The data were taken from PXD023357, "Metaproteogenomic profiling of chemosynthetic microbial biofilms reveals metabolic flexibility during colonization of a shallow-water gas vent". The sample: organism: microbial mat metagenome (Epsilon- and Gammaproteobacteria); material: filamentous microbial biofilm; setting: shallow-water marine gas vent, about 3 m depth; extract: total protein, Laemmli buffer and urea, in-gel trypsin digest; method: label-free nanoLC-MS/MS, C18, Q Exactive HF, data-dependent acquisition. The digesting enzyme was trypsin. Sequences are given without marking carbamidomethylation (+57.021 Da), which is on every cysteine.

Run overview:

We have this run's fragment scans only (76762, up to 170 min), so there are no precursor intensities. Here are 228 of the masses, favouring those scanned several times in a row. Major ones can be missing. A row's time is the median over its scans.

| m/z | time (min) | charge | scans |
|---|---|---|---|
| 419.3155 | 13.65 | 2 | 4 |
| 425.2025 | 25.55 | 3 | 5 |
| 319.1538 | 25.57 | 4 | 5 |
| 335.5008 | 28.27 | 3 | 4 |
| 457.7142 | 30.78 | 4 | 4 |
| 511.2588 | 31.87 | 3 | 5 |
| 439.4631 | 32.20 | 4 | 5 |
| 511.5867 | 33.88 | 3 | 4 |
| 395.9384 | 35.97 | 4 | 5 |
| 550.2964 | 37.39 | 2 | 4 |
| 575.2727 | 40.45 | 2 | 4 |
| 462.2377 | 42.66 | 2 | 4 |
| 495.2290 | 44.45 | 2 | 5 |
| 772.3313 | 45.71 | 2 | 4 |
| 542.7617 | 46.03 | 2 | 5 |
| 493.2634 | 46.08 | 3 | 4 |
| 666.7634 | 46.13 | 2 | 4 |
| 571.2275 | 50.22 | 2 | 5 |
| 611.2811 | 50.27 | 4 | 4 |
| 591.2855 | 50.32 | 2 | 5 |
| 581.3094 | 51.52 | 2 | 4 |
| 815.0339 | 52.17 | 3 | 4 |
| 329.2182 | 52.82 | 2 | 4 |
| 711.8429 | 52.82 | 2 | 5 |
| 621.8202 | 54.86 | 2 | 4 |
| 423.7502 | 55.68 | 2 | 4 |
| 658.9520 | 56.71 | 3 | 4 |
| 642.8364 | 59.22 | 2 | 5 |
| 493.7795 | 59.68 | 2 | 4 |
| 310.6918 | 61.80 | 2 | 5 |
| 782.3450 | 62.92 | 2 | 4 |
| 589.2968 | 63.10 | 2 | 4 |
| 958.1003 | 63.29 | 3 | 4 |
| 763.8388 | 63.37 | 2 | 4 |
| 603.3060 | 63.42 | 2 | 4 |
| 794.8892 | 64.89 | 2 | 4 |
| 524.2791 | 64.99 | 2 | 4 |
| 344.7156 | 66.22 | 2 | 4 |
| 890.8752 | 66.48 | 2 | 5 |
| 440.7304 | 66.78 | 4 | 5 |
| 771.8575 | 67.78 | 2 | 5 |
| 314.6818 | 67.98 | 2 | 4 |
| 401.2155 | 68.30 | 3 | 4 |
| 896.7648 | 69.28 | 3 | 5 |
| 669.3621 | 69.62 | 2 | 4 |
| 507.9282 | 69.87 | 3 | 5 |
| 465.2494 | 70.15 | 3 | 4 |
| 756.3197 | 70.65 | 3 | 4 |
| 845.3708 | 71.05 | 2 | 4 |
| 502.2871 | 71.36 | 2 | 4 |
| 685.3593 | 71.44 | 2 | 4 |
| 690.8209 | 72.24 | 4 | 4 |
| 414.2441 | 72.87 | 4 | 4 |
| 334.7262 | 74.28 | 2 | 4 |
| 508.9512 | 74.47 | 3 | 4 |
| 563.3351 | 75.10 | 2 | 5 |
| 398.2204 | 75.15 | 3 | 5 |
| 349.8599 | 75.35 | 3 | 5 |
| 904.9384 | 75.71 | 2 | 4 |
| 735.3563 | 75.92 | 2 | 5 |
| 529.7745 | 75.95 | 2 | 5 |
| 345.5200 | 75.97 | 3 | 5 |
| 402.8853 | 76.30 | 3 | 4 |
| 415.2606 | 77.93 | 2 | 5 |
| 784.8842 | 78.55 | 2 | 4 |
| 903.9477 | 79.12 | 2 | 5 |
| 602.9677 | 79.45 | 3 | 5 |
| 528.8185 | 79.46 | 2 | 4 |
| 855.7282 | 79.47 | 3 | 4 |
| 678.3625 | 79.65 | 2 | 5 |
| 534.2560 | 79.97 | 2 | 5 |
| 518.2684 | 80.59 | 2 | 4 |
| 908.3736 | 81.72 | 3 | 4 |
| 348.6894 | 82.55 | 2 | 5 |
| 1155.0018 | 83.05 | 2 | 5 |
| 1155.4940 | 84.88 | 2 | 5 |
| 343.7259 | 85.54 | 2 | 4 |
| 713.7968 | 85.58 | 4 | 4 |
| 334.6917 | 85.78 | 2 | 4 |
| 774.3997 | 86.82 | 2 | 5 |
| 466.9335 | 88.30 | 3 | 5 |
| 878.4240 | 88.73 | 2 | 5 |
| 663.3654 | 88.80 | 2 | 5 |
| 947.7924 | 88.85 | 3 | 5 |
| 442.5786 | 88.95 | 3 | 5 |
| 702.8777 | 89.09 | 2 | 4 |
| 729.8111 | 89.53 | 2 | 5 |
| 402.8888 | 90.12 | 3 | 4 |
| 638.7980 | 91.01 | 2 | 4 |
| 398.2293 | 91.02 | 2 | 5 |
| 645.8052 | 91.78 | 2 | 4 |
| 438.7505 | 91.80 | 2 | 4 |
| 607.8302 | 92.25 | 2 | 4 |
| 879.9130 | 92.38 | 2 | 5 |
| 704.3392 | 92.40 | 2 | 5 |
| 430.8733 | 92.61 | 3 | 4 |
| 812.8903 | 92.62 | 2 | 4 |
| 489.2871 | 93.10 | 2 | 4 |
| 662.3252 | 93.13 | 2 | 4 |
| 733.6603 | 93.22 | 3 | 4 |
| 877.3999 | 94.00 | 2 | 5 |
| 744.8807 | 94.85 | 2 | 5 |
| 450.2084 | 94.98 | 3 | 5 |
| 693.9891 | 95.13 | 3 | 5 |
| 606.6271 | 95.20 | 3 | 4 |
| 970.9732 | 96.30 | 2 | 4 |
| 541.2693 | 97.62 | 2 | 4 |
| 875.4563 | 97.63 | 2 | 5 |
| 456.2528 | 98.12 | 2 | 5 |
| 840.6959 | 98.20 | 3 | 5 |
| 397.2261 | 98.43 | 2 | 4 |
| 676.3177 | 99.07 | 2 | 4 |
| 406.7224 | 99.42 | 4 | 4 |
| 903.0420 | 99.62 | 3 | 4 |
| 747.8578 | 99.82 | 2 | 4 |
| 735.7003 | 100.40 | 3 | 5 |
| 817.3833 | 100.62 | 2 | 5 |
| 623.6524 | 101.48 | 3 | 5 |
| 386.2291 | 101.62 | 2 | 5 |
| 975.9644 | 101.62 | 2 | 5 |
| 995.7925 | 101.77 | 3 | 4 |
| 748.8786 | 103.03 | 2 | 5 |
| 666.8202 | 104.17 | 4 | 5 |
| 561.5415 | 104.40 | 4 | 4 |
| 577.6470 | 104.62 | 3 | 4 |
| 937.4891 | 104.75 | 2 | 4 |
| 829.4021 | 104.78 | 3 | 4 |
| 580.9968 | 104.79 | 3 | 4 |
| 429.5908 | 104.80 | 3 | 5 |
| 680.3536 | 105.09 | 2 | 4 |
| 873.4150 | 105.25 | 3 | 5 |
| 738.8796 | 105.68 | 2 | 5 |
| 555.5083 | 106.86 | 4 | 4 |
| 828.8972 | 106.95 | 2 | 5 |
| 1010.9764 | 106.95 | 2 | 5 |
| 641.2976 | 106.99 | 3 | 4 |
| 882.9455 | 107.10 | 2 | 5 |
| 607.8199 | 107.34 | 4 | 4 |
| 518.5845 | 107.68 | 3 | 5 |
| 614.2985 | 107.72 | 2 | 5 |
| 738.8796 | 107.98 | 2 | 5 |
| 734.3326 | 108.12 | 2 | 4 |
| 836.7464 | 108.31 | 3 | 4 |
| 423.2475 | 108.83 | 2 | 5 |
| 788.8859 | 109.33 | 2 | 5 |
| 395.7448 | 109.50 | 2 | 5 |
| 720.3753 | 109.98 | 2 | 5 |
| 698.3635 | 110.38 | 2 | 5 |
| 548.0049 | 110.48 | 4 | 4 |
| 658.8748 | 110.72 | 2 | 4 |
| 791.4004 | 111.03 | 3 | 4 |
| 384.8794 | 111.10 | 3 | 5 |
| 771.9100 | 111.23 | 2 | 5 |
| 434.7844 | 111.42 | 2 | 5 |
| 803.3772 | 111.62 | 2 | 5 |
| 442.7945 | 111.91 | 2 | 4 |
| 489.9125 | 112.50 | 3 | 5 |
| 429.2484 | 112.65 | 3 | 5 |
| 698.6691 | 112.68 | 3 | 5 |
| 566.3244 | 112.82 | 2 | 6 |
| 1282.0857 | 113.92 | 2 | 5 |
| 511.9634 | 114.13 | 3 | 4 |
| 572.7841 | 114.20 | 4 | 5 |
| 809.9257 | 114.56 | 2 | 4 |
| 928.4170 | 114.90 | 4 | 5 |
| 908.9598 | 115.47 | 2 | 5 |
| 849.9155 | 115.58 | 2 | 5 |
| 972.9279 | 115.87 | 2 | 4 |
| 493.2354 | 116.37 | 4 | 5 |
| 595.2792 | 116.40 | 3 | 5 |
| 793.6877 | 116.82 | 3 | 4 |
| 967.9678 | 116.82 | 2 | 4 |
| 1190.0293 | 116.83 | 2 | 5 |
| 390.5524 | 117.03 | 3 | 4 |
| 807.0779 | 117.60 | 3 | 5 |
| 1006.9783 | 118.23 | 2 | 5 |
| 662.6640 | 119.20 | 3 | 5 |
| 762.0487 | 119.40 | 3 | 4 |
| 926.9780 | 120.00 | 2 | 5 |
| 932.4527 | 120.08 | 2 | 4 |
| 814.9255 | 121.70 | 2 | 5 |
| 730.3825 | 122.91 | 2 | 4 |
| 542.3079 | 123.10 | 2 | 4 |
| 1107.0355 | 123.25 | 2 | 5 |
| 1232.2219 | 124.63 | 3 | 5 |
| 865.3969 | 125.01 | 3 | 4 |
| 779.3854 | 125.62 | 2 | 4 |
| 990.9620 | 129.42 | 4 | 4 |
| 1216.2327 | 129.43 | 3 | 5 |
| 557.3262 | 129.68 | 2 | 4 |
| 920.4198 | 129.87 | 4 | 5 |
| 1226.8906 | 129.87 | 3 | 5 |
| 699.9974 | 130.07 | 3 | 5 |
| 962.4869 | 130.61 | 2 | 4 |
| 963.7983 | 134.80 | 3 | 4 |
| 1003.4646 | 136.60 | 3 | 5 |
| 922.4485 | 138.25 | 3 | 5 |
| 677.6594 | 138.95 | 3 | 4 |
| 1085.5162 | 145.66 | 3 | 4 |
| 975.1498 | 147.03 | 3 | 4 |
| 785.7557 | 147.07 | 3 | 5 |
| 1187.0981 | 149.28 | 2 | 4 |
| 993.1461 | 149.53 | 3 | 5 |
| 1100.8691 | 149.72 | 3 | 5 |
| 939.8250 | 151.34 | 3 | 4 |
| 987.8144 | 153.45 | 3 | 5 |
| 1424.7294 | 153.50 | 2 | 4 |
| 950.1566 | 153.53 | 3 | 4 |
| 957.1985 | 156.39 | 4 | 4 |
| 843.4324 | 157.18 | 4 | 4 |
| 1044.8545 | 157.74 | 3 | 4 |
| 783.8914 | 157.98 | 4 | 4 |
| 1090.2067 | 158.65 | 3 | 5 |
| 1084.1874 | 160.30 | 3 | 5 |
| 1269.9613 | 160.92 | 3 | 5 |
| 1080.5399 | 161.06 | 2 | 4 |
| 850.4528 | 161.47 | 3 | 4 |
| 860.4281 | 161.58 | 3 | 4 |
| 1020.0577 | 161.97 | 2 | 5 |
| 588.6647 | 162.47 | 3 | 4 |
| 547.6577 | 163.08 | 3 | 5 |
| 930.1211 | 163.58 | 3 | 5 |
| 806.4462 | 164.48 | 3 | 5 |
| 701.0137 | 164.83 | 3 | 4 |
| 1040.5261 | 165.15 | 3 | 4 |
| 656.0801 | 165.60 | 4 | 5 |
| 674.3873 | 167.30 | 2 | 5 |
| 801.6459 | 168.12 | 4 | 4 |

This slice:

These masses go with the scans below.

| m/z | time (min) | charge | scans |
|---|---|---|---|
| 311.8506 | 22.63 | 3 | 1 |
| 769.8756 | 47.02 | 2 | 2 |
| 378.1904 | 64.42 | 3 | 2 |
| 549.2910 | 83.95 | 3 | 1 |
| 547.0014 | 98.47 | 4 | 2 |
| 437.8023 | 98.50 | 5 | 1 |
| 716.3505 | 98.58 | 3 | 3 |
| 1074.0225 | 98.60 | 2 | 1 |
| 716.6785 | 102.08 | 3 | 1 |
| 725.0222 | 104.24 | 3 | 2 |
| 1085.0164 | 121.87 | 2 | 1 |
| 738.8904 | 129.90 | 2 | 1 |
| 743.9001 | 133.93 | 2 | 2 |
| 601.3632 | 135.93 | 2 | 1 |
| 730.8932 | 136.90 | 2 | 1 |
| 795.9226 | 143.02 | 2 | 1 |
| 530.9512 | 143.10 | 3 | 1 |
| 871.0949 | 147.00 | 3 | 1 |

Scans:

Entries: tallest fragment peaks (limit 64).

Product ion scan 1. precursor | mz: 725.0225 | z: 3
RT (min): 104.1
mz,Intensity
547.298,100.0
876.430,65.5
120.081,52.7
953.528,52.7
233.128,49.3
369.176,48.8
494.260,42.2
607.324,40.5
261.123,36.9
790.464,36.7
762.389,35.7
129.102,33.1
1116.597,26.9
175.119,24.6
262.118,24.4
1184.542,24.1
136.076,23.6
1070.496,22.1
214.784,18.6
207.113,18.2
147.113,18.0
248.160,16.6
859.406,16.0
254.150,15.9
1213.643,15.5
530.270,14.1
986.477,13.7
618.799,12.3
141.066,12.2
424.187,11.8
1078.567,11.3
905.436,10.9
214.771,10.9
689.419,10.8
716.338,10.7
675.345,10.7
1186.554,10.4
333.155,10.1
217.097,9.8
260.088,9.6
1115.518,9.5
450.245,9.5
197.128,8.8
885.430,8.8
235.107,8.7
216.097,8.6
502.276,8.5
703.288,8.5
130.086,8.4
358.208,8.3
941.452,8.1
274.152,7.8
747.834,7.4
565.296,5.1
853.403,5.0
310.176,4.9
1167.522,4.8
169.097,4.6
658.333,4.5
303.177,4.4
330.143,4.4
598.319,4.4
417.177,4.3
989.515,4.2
Fragment annotation:
ion	m/z
immonium F	120.081
b2+	141.066
y1+	175.119
SQ internal	216.097
b3+	254.150
y4++	274.152
y2+	303.177
NSQ internal	330.143
b4+	369.176
y3+	450.245
y4-NH3+	530.270
y4+	547.298
b6-H2O+	565.296
y5-NH3+	658.333
y6+	762.389
b16-H2O++	853.403
y7-NH3+	859.406
y7+	876.430
b9+	941.452
y8+	989.515
b10+	1070.496
b11-NH3+	1167.522
b11+	1184.542
Suggested sequence: [Delta:H(2)C(2)]-GGLDLTKDDENINSQPFQR [0.85]

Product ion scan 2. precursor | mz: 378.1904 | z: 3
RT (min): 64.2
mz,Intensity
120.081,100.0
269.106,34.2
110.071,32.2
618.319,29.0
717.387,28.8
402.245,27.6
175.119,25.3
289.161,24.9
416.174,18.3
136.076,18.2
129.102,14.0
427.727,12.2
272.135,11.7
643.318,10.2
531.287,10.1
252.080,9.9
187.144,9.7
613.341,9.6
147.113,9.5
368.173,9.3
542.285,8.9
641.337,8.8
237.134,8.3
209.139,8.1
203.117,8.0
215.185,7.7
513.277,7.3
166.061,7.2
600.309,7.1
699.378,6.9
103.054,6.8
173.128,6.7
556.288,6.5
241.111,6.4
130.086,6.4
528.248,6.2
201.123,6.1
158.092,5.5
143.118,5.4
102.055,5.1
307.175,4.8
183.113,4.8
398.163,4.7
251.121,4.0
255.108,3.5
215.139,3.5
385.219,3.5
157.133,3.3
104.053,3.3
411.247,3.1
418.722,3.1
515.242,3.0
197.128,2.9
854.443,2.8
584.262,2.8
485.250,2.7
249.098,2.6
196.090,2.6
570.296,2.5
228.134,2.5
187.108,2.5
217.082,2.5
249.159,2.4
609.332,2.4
Fragment annotation:
ion	m/z
immonium E	102.055
immonium M	104.053
immonium H	110.071
immonium F	120.081
y1-NH3+	158.092
y1+	175.119
VS internal	187.108
HV-CO internal	209.139
SE internal	217.082
LN internal	228.134
HV internal	237.134
MH-CO internal	241.111
a2+	251.121
MH internal	269.106
y2-NH3+	272.135
y2+	289.161
MHV internal	368.173
y3-NH3+	385.219
b3-H2O+	398.163
y3+	402.245
b3+	416.174
y7-H2O++	418.722
y7++	427.727
y4-H2O+	513.277
b4+	515.242
y4+	531.287
b5-H2O+	584.262
y5-H2O+	600.309
y5+	618.319
y6-H2O+	699.378
y6+	717.387
y7+	854.443
Suggested sequence: FMHVSELNR [0.99]

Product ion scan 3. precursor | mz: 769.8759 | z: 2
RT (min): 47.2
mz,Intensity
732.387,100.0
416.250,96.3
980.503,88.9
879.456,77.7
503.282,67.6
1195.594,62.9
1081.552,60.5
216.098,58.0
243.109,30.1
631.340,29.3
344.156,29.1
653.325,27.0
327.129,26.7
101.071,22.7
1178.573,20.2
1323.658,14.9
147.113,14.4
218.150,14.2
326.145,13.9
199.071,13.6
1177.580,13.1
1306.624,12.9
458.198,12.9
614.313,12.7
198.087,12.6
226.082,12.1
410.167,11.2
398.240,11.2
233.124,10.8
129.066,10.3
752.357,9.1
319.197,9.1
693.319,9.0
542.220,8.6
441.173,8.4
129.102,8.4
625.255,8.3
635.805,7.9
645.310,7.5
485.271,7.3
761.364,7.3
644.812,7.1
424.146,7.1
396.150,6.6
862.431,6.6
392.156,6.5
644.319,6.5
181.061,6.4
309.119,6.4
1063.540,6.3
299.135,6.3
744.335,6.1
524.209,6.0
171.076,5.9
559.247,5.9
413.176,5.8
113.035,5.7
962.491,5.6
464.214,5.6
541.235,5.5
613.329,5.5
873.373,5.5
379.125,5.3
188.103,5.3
Fragment annotation:
ion	m/z
immonium Q	101.071
y1-H2O+	129.102
y1+	147.113
a2+	188.103
b2-H2O+	198.087
b2-NH3+	199.071
b2+	216.098
y2+	218.150
NQ internal	243.109
y3+	319.197
b3-H2O+	326.145
b3-NH3+	327.129
b3+	344.156
y4-H2O+	398.240
y4+	416.250
b4-NH3+	441.173
b4+	458.198
NTTF internal	464.214
y5-H2O+	485.271
y5+	503.282
b5-H2O+	541.235
b5-NH3+	542.220
b5+	559.247
y6-H2O+	613.329
y6-NH3+	614.313
y6+	631.340
y12-H2O++	653.325
y7+	732.387
precursor-NH3++	761.364
y8-NH3+	862.431
y8+	879.456
y9-H2O+	962.491
y9+	980.503
y10-H2O+	1063.540
y10+	1081.552
y11-H2O+	1177.580
y11-NH3+	1178.573
y11+	1195.594
y12-NH3+	1306.624
y12+	1323.658
Suggested sequence: TNQNTTFTQSPTAK [0.99]

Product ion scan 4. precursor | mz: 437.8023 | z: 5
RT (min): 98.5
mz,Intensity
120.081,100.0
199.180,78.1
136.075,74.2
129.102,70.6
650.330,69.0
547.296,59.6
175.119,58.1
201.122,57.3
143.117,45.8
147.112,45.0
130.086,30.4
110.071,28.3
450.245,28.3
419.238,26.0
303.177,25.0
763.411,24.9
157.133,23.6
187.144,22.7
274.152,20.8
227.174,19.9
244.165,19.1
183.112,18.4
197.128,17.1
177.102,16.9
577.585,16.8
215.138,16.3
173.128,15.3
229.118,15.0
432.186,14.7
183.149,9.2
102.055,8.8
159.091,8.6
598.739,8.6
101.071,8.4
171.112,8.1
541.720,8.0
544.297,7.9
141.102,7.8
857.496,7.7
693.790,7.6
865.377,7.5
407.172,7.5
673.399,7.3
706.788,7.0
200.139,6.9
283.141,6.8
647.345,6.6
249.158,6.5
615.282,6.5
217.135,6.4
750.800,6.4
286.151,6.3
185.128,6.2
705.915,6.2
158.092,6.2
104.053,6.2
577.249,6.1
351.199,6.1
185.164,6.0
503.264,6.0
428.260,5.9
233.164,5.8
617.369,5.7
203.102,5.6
Fragment annotation:
ion	m/z
immonium Q	101.071
immonium E	102.055
immonium F	120.081
y1-NH3+	158.092
y1+	175.119
a3+	200.139
y4++	274.152
y2-NH3+	286.151
y2+	303.177
y3+	450.245
b10++	541.720
y4+	547.296
y14+++	577.249
b11++	598.739
y12++	750.800
y14++	865.377
Suggested sequence: GGLDLTKDDENINSQPFQR, carrying a calcium ion in place of two protons (+37.947 Da) at an undetermined site [0.40]

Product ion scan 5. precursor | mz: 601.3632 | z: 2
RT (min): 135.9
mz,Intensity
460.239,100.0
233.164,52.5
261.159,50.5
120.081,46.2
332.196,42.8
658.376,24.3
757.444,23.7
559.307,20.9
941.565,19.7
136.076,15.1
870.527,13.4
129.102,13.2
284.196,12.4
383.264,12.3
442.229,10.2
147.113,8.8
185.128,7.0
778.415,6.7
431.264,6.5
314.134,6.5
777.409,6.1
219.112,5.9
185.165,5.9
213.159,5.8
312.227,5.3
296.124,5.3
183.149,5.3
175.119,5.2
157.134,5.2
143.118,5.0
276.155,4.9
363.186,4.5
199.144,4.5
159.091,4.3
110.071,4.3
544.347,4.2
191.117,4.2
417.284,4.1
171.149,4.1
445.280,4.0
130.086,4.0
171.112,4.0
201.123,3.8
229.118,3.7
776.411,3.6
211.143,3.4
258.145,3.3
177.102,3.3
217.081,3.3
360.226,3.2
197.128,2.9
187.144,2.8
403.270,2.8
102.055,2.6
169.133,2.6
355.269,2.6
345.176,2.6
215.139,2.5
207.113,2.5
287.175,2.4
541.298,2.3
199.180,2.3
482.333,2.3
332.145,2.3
Fragment annotation:
ion	m/z
immonium E	102.055
immonium F	120.081
y1-H2O+	129.102
y1-NH3+	130.086
y1+	147.113
AL-CO internal	157.134
VP-CO internal	169.133
VV-CO internal	171.149
AL internal	185.128
LV-CO internal	185.165
FA-CO internal	191.117
VP internal	197.128
VV internal	199.144
LV internal	213.159
SE internal	217.081
FA internal	219.112
a2+	233.164
y2-H2O+	258.145
b2+	261.159
y2+	276.155
ALV internal	284.196
PSE-H2O internal	296.124
LVV internal	312.227
PSE internal	314.134
b3+	332.196
y3-H2O+	345.176
y3+	363.186
ALVV internal	383.264
a4+	417.284
FALV internal	431.264
y4-H2O+	442.229
b4+	445.280
y4+	460.239
y5-H2O+	541.298
b5+	544.347
y5+	559.307
y6+	658.376
y7+	757.444
y8+	870.527
y9+	941.565
Suggested sequence: LFALVVVPSEK [0.99]

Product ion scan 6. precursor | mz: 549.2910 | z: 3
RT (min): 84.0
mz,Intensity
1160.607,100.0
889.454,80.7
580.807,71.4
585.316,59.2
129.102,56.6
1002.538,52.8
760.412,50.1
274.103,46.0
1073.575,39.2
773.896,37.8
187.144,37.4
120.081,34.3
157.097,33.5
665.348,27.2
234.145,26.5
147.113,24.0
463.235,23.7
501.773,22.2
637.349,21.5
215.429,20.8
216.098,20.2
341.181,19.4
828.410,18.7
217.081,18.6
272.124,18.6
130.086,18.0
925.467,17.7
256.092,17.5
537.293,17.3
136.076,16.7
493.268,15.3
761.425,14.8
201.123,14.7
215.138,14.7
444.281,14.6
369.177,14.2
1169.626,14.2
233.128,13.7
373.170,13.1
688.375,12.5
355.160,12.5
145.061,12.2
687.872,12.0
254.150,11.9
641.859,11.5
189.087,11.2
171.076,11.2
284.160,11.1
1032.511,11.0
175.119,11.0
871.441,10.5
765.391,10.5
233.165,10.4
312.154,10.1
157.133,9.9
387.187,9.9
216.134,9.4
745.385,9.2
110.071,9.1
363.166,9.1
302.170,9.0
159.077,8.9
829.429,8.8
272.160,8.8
Fragment annotation:
ion	m/z
a2+	129.102
y1-NH3+	130.086
y1+	147.113
b2+	157.097
SA internal	159.077
TI-CO internal	187.144
DT-CO internal	189.087
IS internal	201.123
TI internal	215.138
y2-H2O+	216.134
DT internal	217.081
y2+	234.145
ISA-H2O internal	254.150
GDT-H2O internal	256.092
b3+	272.124
ISA internal	272.160
GDT internal	274.103
TIS-H2O internal	284.160
TIS internal	302.170
b4-H2O+	355.160
b4+	373.170
GDTI internal	387.187
y4+	444.281
y8++	501.773
y9++	537.293
y10++	580.807
y11++	637.349
y12++	687.872
y12++ iso1	688.375
y13++	745.385
y6+	760.412
y14-NH3++	765.391
y14++	773.896
y7-H2O+	871.441
y7+	889.454
y8+	1002.538
y9+	1073.575
y10+	1160.607
Suggested sequence: VGDTISAIECRPLSK [0.99]

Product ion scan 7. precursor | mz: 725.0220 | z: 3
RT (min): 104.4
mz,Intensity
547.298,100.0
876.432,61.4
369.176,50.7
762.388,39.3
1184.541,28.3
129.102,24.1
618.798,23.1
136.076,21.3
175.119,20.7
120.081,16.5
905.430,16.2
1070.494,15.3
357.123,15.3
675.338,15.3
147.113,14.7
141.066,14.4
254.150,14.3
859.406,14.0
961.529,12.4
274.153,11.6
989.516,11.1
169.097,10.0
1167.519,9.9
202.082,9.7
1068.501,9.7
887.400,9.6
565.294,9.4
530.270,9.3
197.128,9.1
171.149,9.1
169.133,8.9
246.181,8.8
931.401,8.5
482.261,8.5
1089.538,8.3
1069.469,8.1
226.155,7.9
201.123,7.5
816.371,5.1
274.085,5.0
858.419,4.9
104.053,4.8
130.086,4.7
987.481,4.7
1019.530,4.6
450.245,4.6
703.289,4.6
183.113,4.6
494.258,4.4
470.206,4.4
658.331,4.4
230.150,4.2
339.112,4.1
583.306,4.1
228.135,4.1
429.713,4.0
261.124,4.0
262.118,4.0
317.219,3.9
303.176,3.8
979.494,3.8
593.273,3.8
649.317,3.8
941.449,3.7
Same precursor as scan 1 and at about the same time. Recurring here: scan 1's y1+, y2+, y3+, y4+, y4++, y6+, y7+ and y8+.
Fragment annotation:
ion	m/z
immonium F	120.081
b2+	141.066
y1+	175.119
NS internal	202.082
a3+	226.155
NI internal	228.135
TK internal	230.150
b3+	254.150
y4++	274.153
y2+	303.176
b4+	369.176
y7-H2O++	429.713
y3+	450.245
b5+	482.261
y4-NH3+	530.270
y4+	547.298
b6-H2O+	565.294
b6+	583.306
b12++	649.317
y5-NH3+	658.331
y6+	762.388
y7-H2O+	858.419
y7-NH3+	859.406
y7+	876.432
b9+	941.449
y8+	989.516
b10+	1070.494
b11-NH3+	1167.519
b11+	1184.541
Suggested sequence: [Delta:H(2)C(2)]-GGLDLTKDDENINSQPFQR [0.90]

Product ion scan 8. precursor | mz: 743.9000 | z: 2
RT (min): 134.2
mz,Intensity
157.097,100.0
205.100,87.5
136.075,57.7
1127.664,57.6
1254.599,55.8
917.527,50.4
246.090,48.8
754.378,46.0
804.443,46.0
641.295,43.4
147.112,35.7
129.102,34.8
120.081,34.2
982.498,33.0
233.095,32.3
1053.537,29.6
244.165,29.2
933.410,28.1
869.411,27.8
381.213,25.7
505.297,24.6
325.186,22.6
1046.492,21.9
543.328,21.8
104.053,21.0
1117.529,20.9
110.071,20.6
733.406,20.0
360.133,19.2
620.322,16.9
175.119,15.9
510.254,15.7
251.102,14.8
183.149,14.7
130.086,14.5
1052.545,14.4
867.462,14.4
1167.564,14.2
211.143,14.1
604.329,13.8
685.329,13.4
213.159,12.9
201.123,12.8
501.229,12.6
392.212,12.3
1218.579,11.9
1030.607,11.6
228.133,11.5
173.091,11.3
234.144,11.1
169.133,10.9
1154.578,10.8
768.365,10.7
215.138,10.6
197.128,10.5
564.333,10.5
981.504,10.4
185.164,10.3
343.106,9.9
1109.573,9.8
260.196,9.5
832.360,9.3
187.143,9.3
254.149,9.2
Fragment annotation:
ion	m/z
immonium M	104.053
y1-H2O+	129.102
y1-NH3+	130.086
y1+	147.112
b2+	246.090
NPI internal	325.186
b3-NH3+	343.106
b3+	360.133
y4+	392.212
y5+	505.297
y11++	564.333
y6+	620.322
y7+	733.406
y8+	804.443
y9+	917.527
b9+	982.498
y10+	1030.607
y11+	1127.664
Suggested sequence: MNNPILAIDIGSTK [0.99]

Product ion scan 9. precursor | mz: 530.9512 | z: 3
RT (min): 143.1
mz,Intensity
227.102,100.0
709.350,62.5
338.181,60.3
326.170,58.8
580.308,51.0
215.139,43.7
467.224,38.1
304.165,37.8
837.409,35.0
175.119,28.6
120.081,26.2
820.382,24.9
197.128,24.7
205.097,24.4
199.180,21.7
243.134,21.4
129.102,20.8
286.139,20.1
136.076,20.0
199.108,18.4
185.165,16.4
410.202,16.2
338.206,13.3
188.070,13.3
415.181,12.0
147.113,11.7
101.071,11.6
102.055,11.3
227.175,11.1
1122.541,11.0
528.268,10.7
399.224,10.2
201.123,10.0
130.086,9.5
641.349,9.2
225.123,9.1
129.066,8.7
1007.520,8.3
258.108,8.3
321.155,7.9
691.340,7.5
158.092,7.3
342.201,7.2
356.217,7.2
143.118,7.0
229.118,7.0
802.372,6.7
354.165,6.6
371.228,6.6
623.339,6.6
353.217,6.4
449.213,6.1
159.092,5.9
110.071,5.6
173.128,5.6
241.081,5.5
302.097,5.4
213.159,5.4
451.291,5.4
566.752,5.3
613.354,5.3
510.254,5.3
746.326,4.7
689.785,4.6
Fragment annotation:
ion	m/z
immonium Q	101.071
a1+	102.055
immonium Y	136.076
y1-NH3+	158.092
y1+	175.119
IL-CO internal	199.180
LD-CO internal	201.123
a2+	215.139
b2-H2O+	225.123
IL internal	227.175
LD internal	229.118
b2+	243.134
QE internal	258.108
LDG internal	286.139
y2-NH3+	321.155
y2+	338.181
b3-H2O+	338.206
LLD internal	342.201
b3+	356.217
LLDG internal	399.224
y6-H2O++	410.202
y3-H2O+	449.213
b4-H2O+	451.291
y3+	467.224
y4+	580.308
a6+	613.354
b6-H2O+	623.339
b6+	641.349
y5-H2O+	691.340
y5+	709.350
y6-NH3+	820.382
y6+	837.409
y8+	1007.520
y9+	1122.541
Suggested sequence: EILLDGLQELEYR [0.99]

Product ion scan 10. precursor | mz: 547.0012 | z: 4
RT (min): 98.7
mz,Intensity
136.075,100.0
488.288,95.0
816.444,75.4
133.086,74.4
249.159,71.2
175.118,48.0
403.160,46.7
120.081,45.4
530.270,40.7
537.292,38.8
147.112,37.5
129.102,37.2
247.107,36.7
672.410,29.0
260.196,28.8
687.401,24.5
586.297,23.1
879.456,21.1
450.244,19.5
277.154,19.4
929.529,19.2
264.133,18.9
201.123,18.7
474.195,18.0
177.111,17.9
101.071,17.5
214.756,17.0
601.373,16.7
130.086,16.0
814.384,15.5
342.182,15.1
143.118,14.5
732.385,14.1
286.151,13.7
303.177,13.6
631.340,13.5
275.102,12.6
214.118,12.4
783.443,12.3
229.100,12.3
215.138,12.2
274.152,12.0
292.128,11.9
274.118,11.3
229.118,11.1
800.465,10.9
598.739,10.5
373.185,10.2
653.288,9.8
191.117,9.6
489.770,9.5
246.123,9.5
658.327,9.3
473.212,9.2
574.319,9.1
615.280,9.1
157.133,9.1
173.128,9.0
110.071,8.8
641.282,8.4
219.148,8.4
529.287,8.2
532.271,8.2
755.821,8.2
Fragment annotation:
ion	m/z
immonium Q	101.071
immonium F	120.081
y1+	175.118
y4++	274.152
y2-NH3+	286.151
y2+	303.177
y6-NH3++	373.185
y3+	450.244
y4-H2O+	529.287
y4-NH3+	530.270
b11++	598.739
y16+++	653.288
y5-NH3+	658.327
b14++	755.821
Suggested sequence: GGLDLTKDDENINSQPFQR, carrying a calcium ion in place of two protons (+37.947 Da) at an undetermined site [0.40]

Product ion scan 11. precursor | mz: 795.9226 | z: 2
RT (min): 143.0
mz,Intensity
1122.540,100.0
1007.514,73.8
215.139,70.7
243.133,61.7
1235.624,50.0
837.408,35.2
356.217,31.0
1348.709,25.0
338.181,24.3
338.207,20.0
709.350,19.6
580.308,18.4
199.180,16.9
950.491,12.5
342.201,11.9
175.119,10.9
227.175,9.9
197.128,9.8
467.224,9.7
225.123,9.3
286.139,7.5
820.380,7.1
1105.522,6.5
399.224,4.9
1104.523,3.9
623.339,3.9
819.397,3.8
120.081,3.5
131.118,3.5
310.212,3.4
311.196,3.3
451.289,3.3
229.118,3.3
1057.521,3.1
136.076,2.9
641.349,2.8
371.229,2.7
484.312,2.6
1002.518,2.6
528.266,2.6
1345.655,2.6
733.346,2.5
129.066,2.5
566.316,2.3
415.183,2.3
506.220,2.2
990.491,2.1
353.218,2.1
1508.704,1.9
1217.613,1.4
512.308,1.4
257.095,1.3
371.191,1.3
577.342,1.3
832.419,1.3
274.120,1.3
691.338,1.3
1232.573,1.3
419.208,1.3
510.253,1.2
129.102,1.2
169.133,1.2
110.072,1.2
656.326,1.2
Same neutral mass as scan 9, in a different charge state and at about the same time. Recurring here: that scan's y1+, y2+, y3+, y4+, y5+, y6+, y8+ and y9+.
Fragment annotation:
ion	m/z
immonium Y	136.076
y1+	175.119
IL-CO internal	199.180
a2+	215.139
b2-H2O+	225.123
IL internal	227.175
LD internal	229.118
b2+	243.133
LDG internal	286.139
y2+	338.181
b3-H2O+	338.207
LLD internal	342.201
b3+	356.217
LQE internal	371.191
LLDG internal	399.224
y6++	419.208
b4-H2O+	451.289
y3+	467.224
b5-H2O+	566.316
y4+	580.308
b6-H2O+	623.339
b6+	641.349
y5-H2O+	691.338
y5+	709.350
y6-H2O+	819.397
y6-NH3+	820.380
y6+	837.408
y7+	950.491
y8-NH3+	990.491
y8+	1007.514
y9-H2O+	1104.523
y9-NH3+	1105.522
y9+	1122.540
y10-H2O+	1217.613
y10+	1235.624
y11+	1348.709
Suggested sequence: EILLDGLQELEYR [0.99]

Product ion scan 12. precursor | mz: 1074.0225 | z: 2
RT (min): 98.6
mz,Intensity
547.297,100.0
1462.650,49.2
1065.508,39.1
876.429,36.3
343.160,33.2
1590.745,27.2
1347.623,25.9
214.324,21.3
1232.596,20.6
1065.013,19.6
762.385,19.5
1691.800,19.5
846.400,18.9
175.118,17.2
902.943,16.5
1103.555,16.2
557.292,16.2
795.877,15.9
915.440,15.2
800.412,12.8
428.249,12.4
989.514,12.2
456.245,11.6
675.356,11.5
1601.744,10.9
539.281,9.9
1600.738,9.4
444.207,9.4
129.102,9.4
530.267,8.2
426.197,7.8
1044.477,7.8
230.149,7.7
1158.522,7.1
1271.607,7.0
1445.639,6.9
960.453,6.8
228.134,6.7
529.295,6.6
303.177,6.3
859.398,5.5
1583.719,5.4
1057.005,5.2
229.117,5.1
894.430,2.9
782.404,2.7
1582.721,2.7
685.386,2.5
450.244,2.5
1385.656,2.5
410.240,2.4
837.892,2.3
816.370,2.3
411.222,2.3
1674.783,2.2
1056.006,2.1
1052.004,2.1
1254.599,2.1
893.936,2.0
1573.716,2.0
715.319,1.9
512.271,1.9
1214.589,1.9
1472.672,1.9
Compared with scan 7, this peptide measures about 26.01 Da lighter. Recurring here: that scan's y1+, y2+, y3+, y4+, y6+, y7+ and y8+. Moved by the same mass: scan 7's b3+ to 228.134, b4+ to 343.160, b5+ to 456.245, b6+ to 557.292, b9+ to 915.440.
Fragment annotation:
ion	m/z
y1+	175.118
b3+	228.134
LD internal	229.117
TK internal	230.149
y2+	303.177
b4+	343.160
a5+	428.249
y3+	450.244
b5+	456.245
a6+	529.295
y4-NH3+	530.267
b6-H2O+	539.281
y4+	547.297
b6+	557.292
y5+	675.356
b7+	685.386
y6+	762.385
b8-H2O+	782.404
y13++	795.877
b8+	800.412
y14-NH3++	837.892
y14++	846.400
y7-NH3+	859.398
y7+	876.429
y15-H2O++	893.936
y15-NH3++	894.430
y15++	902.943
b9+	915.440
y16++	960.453
y8+	989.514
b10+	1044.477
precursor-H2O++	1065.013
precursor-NH3++	1065.508
y9+	1103.555
b11+	1158.522
y10-H2O+	1214.589
y10+	1232.596
b12+	1271.607
y11+	1347.623
b13+	1385.656
y12+	1462.650
b14+	1472.672
y13-NH3+	1573.716
b15-H2O+	1582.721
b15-NH3+	1583.719
y13+	1590.745
b15+	1600.738
b15+ iso1	1601.744
y14+	1691.800
Suggested sequence: GGLDLTKDDENINSQPFQR [0.99]

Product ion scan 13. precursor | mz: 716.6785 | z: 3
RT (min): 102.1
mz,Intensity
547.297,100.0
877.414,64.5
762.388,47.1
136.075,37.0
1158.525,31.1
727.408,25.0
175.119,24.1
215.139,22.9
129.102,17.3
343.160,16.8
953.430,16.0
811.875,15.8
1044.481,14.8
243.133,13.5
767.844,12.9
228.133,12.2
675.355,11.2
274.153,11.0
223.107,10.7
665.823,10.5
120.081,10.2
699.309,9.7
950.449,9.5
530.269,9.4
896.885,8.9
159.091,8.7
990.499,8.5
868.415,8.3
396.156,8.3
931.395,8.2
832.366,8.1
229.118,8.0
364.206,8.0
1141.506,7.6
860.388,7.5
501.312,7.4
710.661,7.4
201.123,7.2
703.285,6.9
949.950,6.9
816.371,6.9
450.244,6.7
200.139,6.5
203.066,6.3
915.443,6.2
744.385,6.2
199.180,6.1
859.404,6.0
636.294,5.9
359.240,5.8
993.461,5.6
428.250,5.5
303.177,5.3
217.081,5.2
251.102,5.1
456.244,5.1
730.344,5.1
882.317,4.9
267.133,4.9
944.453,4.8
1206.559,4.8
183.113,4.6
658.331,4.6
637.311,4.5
Compared with scan 12, this peptide measures about 0.98 Da heavier. Shared peaks include scan 12's b10+, b11+, y1+, y2+, y3+, y4+, y5+ and y6+. Moved by the same mass: scan 12's y7+ to 877.414, y8+ to 990.499.
Fragment annotation:
ion	m/z
immonium F	120.081
y1+	175.119
a3+	200.139
LD-CO internal	201.123
N[Deamidated]S internal	203.066
LT internal	215.139
b3+	228.133
LD internal	229.118
y4++	274.153
y2+	303.177
b4+	343.160
a5+	428.250
y3+	450.244
b5+	456.244
y4-NH3+	530.269
y4+	547.297
y5-NH3+	658.331
y5+	675.355
y6+	762.388
y7-H2O+	859.404
y7-NH3+	860.388
y7+	877.414
b9+	915.443
y8+	990.499
b10+	1044.481
b11-NH3+	1141.506
b11+	1158.525
Suggested sequence: GGLDLTKDDENIN[Deamidated]SQPFQR [0.99]

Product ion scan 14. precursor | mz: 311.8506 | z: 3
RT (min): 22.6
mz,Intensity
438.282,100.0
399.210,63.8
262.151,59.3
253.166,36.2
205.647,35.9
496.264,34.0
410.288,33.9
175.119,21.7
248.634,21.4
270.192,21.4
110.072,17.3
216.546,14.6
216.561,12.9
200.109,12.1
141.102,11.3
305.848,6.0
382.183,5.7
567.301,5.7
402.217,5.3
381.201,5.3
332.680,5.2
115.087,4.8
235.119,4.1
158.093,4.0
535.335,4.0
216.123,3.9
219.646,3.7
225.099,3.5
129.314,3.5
Fragment annotation:
ion	m/z
immonium H	110.072
y1-NH3+	158.093
y1+	175.119
y3++	200.109
b4++	219.646
HS internal	225.099
PH internal	235.119
y4++	248.634
b2-NH3+	253.166
y2+	262.151
b2+	270.192
precursor-H2O+++	305.848
y6++	332.680
y3-H2O+	381.201
y3-NH3+	382.183
y3+	399.210
y7-NH3++	402.217
a4+	410.288
b4+	438.282
y4+	496.264
b5+	535.335
y5+	567.301
Suggested sequence: LRPAPHSR [0.99]

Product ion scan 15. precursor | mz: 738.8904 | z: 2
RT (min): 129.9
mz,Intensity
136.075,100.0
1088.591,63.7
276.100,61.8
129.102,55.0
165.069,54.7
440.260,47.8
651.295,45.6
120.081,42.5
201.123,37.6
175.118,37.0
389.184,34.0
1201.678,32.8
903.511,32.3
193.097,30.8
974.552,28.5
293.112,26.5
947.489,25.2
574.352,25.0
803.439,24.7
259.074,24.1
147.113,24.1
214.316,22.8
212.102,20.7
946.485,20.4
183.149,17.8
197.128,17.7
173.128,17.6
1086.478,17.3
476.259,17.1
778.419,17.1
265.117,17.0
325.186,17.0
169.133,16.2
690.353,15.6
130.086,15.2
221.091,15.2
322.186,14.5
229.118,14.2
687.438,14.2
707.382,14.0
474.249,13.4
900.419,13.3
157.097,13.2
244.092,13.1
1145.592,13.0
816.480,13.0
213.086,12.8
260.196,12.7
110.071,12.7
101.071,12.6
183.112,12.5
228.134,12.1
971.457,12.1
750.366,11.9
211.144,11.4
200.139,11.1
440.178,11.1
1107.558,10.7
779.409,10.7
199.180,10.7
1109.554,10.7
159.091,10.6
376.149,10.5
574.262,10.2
Fragment annotation:
ion	m/z
immonium Q	101.071
y1-H2O+	129.102
y1-NH3+	130.086
y1+	147.113
b2-CH4SO+	212.102
b2-NH3+	259.074
y2+	260.196
b2+	276.100
b3-CH4SO+	325.186
b3+	389.184
b5+	574.262
y5+	574.352
y6+	687.438
y7+	816.480
y8+	903.511
y9+	974.552
b10-H2O+	1086.478
y10+	1088.591
y11+	1201.678
Suggested sequence: M[Oxidation]QLNASEISNLIK [0.99]

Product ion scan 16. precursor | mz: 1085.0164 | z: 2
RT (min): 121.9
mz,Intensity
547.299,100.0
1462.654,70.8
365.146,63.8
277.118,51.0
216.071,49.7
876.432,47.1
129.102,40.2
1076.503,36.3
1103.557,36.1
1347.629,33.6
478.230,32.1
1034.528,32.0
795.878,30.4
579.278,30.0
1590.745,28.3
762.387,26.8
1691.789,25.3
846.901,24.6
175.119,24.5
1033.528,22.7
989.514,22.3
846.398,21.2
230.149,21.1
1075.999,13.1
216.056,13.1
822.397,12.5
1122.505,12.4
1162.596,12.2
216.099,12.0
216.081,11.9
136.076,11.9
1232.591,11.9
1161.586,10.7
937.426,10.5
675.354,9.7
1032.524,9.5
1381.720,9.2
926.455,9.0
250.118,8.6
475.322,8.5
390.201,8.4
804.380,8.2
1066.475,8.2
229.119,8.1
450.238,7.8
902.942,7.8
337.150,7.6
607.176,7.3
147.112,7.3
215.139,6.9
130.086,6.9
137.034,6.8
Fragment annotation: none
Suggested sequence: none found

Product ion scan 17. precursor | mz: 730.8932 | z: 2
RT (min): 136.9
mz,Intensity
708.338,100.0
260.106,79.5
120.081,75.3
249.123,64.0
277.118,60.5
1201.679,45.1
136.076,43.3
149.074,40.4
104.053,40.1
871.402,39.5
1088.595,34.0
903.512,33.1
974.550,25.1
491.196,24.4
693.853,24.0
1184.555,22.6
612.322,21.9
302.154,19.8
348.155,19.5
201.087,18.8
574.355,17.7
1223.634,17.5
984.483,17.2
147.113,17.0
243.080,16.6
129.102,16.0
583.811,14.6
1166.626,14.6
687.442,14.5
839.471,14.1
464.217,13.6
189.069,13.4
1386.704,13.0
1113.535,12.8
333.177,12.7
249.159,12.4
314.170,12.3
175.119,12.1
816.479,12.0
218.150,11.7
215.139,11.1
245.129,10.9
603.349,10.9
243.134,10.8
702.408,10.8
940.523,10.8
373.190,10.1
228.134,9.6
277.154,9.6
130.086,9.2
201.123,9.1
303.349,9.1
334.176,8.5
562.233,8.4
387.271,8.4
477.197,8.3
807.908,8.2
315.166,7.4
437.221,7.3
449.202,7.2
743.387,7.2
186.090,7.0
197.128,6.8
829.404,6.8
Relative to scan 15, this peptide measures about 15.99 Da lighter. Shared peaks include scan 15's y1+, y5+, y6+, y7+, y8+, y9+, y10+ and y11+. Shifted by that mass: scan 15's b2+ to 260.106, b3+ to 373.190.
Fragment annotation:
ion	m/z
immonium M	104.053
y1-H2O+	129.102
y1-NH3+	130.086
y1+	147.113
b2-NH3+	243.080
b2+	260.106
ISN internal	315.166
b3+	373.190
y5+	574.355
y6+	687.442
y7+	816.479
y8+	903.512
y9+	974.550
y10+	1088.595
b11-NH3+	1184.555
y11+	1201.679
Suggested sequence: MQLNASEISNLIK [0.99]
Another precursor seems to contribute: FEAELYPFMDAK (2+, m/z 730.84): y2+ 218.150, b2+ 277.118, y3+ 333.177, b3+ 348.155, y4+ 464.217, b4+ 477.197, y6+ 708.338, y7+ 871.402, y8+ 984.483, y9+ 1113.535

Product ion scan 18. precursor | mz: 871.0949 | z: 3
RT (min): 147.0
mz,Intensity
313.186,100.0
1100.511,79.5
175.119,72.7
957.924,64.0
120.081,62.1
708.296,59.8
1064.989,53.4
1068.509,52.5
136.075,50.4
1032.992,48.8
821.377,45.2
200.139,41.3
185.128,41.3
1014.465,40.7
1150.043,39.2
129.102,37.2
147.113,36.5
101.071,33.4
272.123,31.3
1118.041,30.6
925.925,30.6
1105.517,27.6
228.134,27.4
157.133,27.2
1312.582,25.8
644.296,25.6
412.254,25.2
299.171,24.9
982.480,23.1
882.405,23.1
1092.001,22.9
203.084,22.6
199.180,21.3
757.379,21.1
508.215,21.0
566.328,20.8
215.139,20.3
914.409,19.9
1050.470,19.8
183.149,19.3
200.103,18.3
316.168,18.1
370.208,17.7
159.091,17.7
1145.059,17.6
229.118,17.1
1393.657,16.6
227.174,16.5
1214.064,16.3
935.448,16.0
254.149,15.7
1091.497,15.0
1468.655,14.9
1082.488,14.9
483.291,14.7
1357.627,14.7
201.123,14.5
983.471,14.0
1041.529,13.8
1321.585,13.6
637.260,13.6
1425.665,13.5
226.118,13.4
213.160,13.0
Fragment annotation:
ion	m/z
immonium W	159.091
y1+	175.119
y18++	982.480
b19++	1032.992
b20++	1068.509
b21++	1118.041
Suggested sequence: KCSLTGKWTNDLGSNMTIGAVNSR selected as M+1 [0.50]

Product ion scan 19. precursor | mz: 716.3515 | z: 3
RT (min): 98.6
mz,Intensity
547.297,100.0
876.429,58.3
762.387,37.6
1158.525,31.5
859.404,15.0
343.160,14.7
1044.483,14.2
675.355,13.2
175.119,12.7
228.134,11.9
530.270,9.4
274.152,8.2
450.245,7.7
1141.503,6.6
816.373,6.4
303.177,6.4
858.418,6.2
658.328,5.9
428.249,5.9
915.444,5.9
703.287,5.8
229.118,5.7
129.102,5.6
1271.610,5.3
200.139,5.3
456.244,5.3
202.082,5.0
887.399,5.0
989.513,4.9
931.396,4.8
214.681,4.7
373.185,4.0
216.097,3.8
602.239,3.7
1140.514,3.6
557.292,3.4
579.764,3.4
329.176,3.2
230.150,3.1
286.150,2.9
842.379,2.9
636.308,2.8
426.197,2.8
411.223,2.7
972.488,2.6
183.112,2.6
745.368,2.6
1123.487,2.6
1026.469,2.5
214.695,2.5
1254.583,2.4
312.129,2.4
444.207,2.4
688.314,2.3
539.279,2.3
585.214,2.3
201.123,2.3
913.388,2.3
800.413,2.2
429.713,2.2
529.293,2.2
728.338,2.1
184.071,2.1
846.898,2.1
Same neutral mass as scan 12, in a different charge state and at about the same time. Shared peaks include that scan's y1+, y2+, y3+, y4+, y5+, y6+, y7+ and y8+.
Fragment annotation:
ion	m/z
y1+	175.119
NS-H2O internal	184.071
a3+	200.139
LD-CO internal	201.123
NS internal	202.082
SQ internal	216.097
b3+	228.134
LD internal	229.118
TK internal	230.150
y4++	274.152
y2-NH3+	286.150
y2+	303.177
b4+	343.160
y6-NH3++	373.185
a5+	428.249
y7-H2O++	429.713
y3+	450.245
b5+	456.244
a6+	529.293
y4-NH3+	530.270
b6-H2O+	539.279
y4+	547.297
b6+	557.292
b11++	579.764
b12++	636.308
y5-NH3+	658.328
y5+	675.355
b14-NH3++	728.338
y6-NH3+	745.368
y6+	762.387
b8+	800.413
y7-H2O+	858.418
y7-NH3+	859.404
y7+	876.429
b9+	915.444
y8-NH3+	972.488
y8+	989.513
b10-H2O+	1026.469
b10+	1044.483
b11-H2O+	1140.514
b11-NH3+	1141.503
b11+	1158.525
b12-NH3+	1254.583
b12+	1271.610
Suggested sequence: GGLDLTKDDENINSQPFQR [0.99]

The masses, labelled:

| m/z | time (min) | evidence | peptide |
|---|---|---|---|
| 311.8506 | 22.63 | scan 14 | LRPAPHSR |
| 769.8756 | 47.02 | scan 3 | TNQNTTFTQSPTAK |
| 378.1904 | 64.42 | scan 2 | FMHVSELNR |
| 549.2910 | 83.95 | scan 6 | VGDTISAIECRPLSK |
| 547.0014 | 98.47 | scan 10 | GGLDLTKDDENINSQPFQR plus a calcium ion in place of two protons (+37.947 Da), site not determined (only a guess) |
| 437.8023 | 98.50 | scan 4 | GGLDLTKDDENINSQPFQR + a calcium ion in place of two protons (+37.947 Da) (site open) (only a guess) |
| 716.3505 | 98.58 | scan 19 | GGLDLTKDDENINSQPFQR |
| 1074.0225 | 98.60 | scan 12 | GGLDLTKDDENINSQPFQR |
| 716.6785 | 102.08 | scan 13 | GGLDLTKDDENIN[Deamidated]SQPFQR |
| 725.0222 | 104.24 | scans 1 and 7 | [Delta:H(2)C(2)]-GGLDLTKDDENINSQPFQR |
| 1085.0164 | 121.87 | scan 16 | no label |
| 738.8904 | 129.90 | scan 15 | M[Oxidation]QLNASEISNLIK |
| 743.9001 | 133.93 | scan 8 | MNNPILAIDIGSTK |
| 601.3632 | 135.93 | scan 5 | LFALVVVPSEK |
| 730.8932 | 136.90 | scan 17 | MQLNASEISNLIK |
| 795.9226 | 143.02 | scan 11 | EILLDGLQELEYR |
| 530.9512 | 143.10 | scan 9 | EILLDGLQELEYR |
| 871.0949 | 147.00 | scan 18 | KCSLTGKWTNDLGSNMTIGAVNSR selected as M+1 (uncertain) |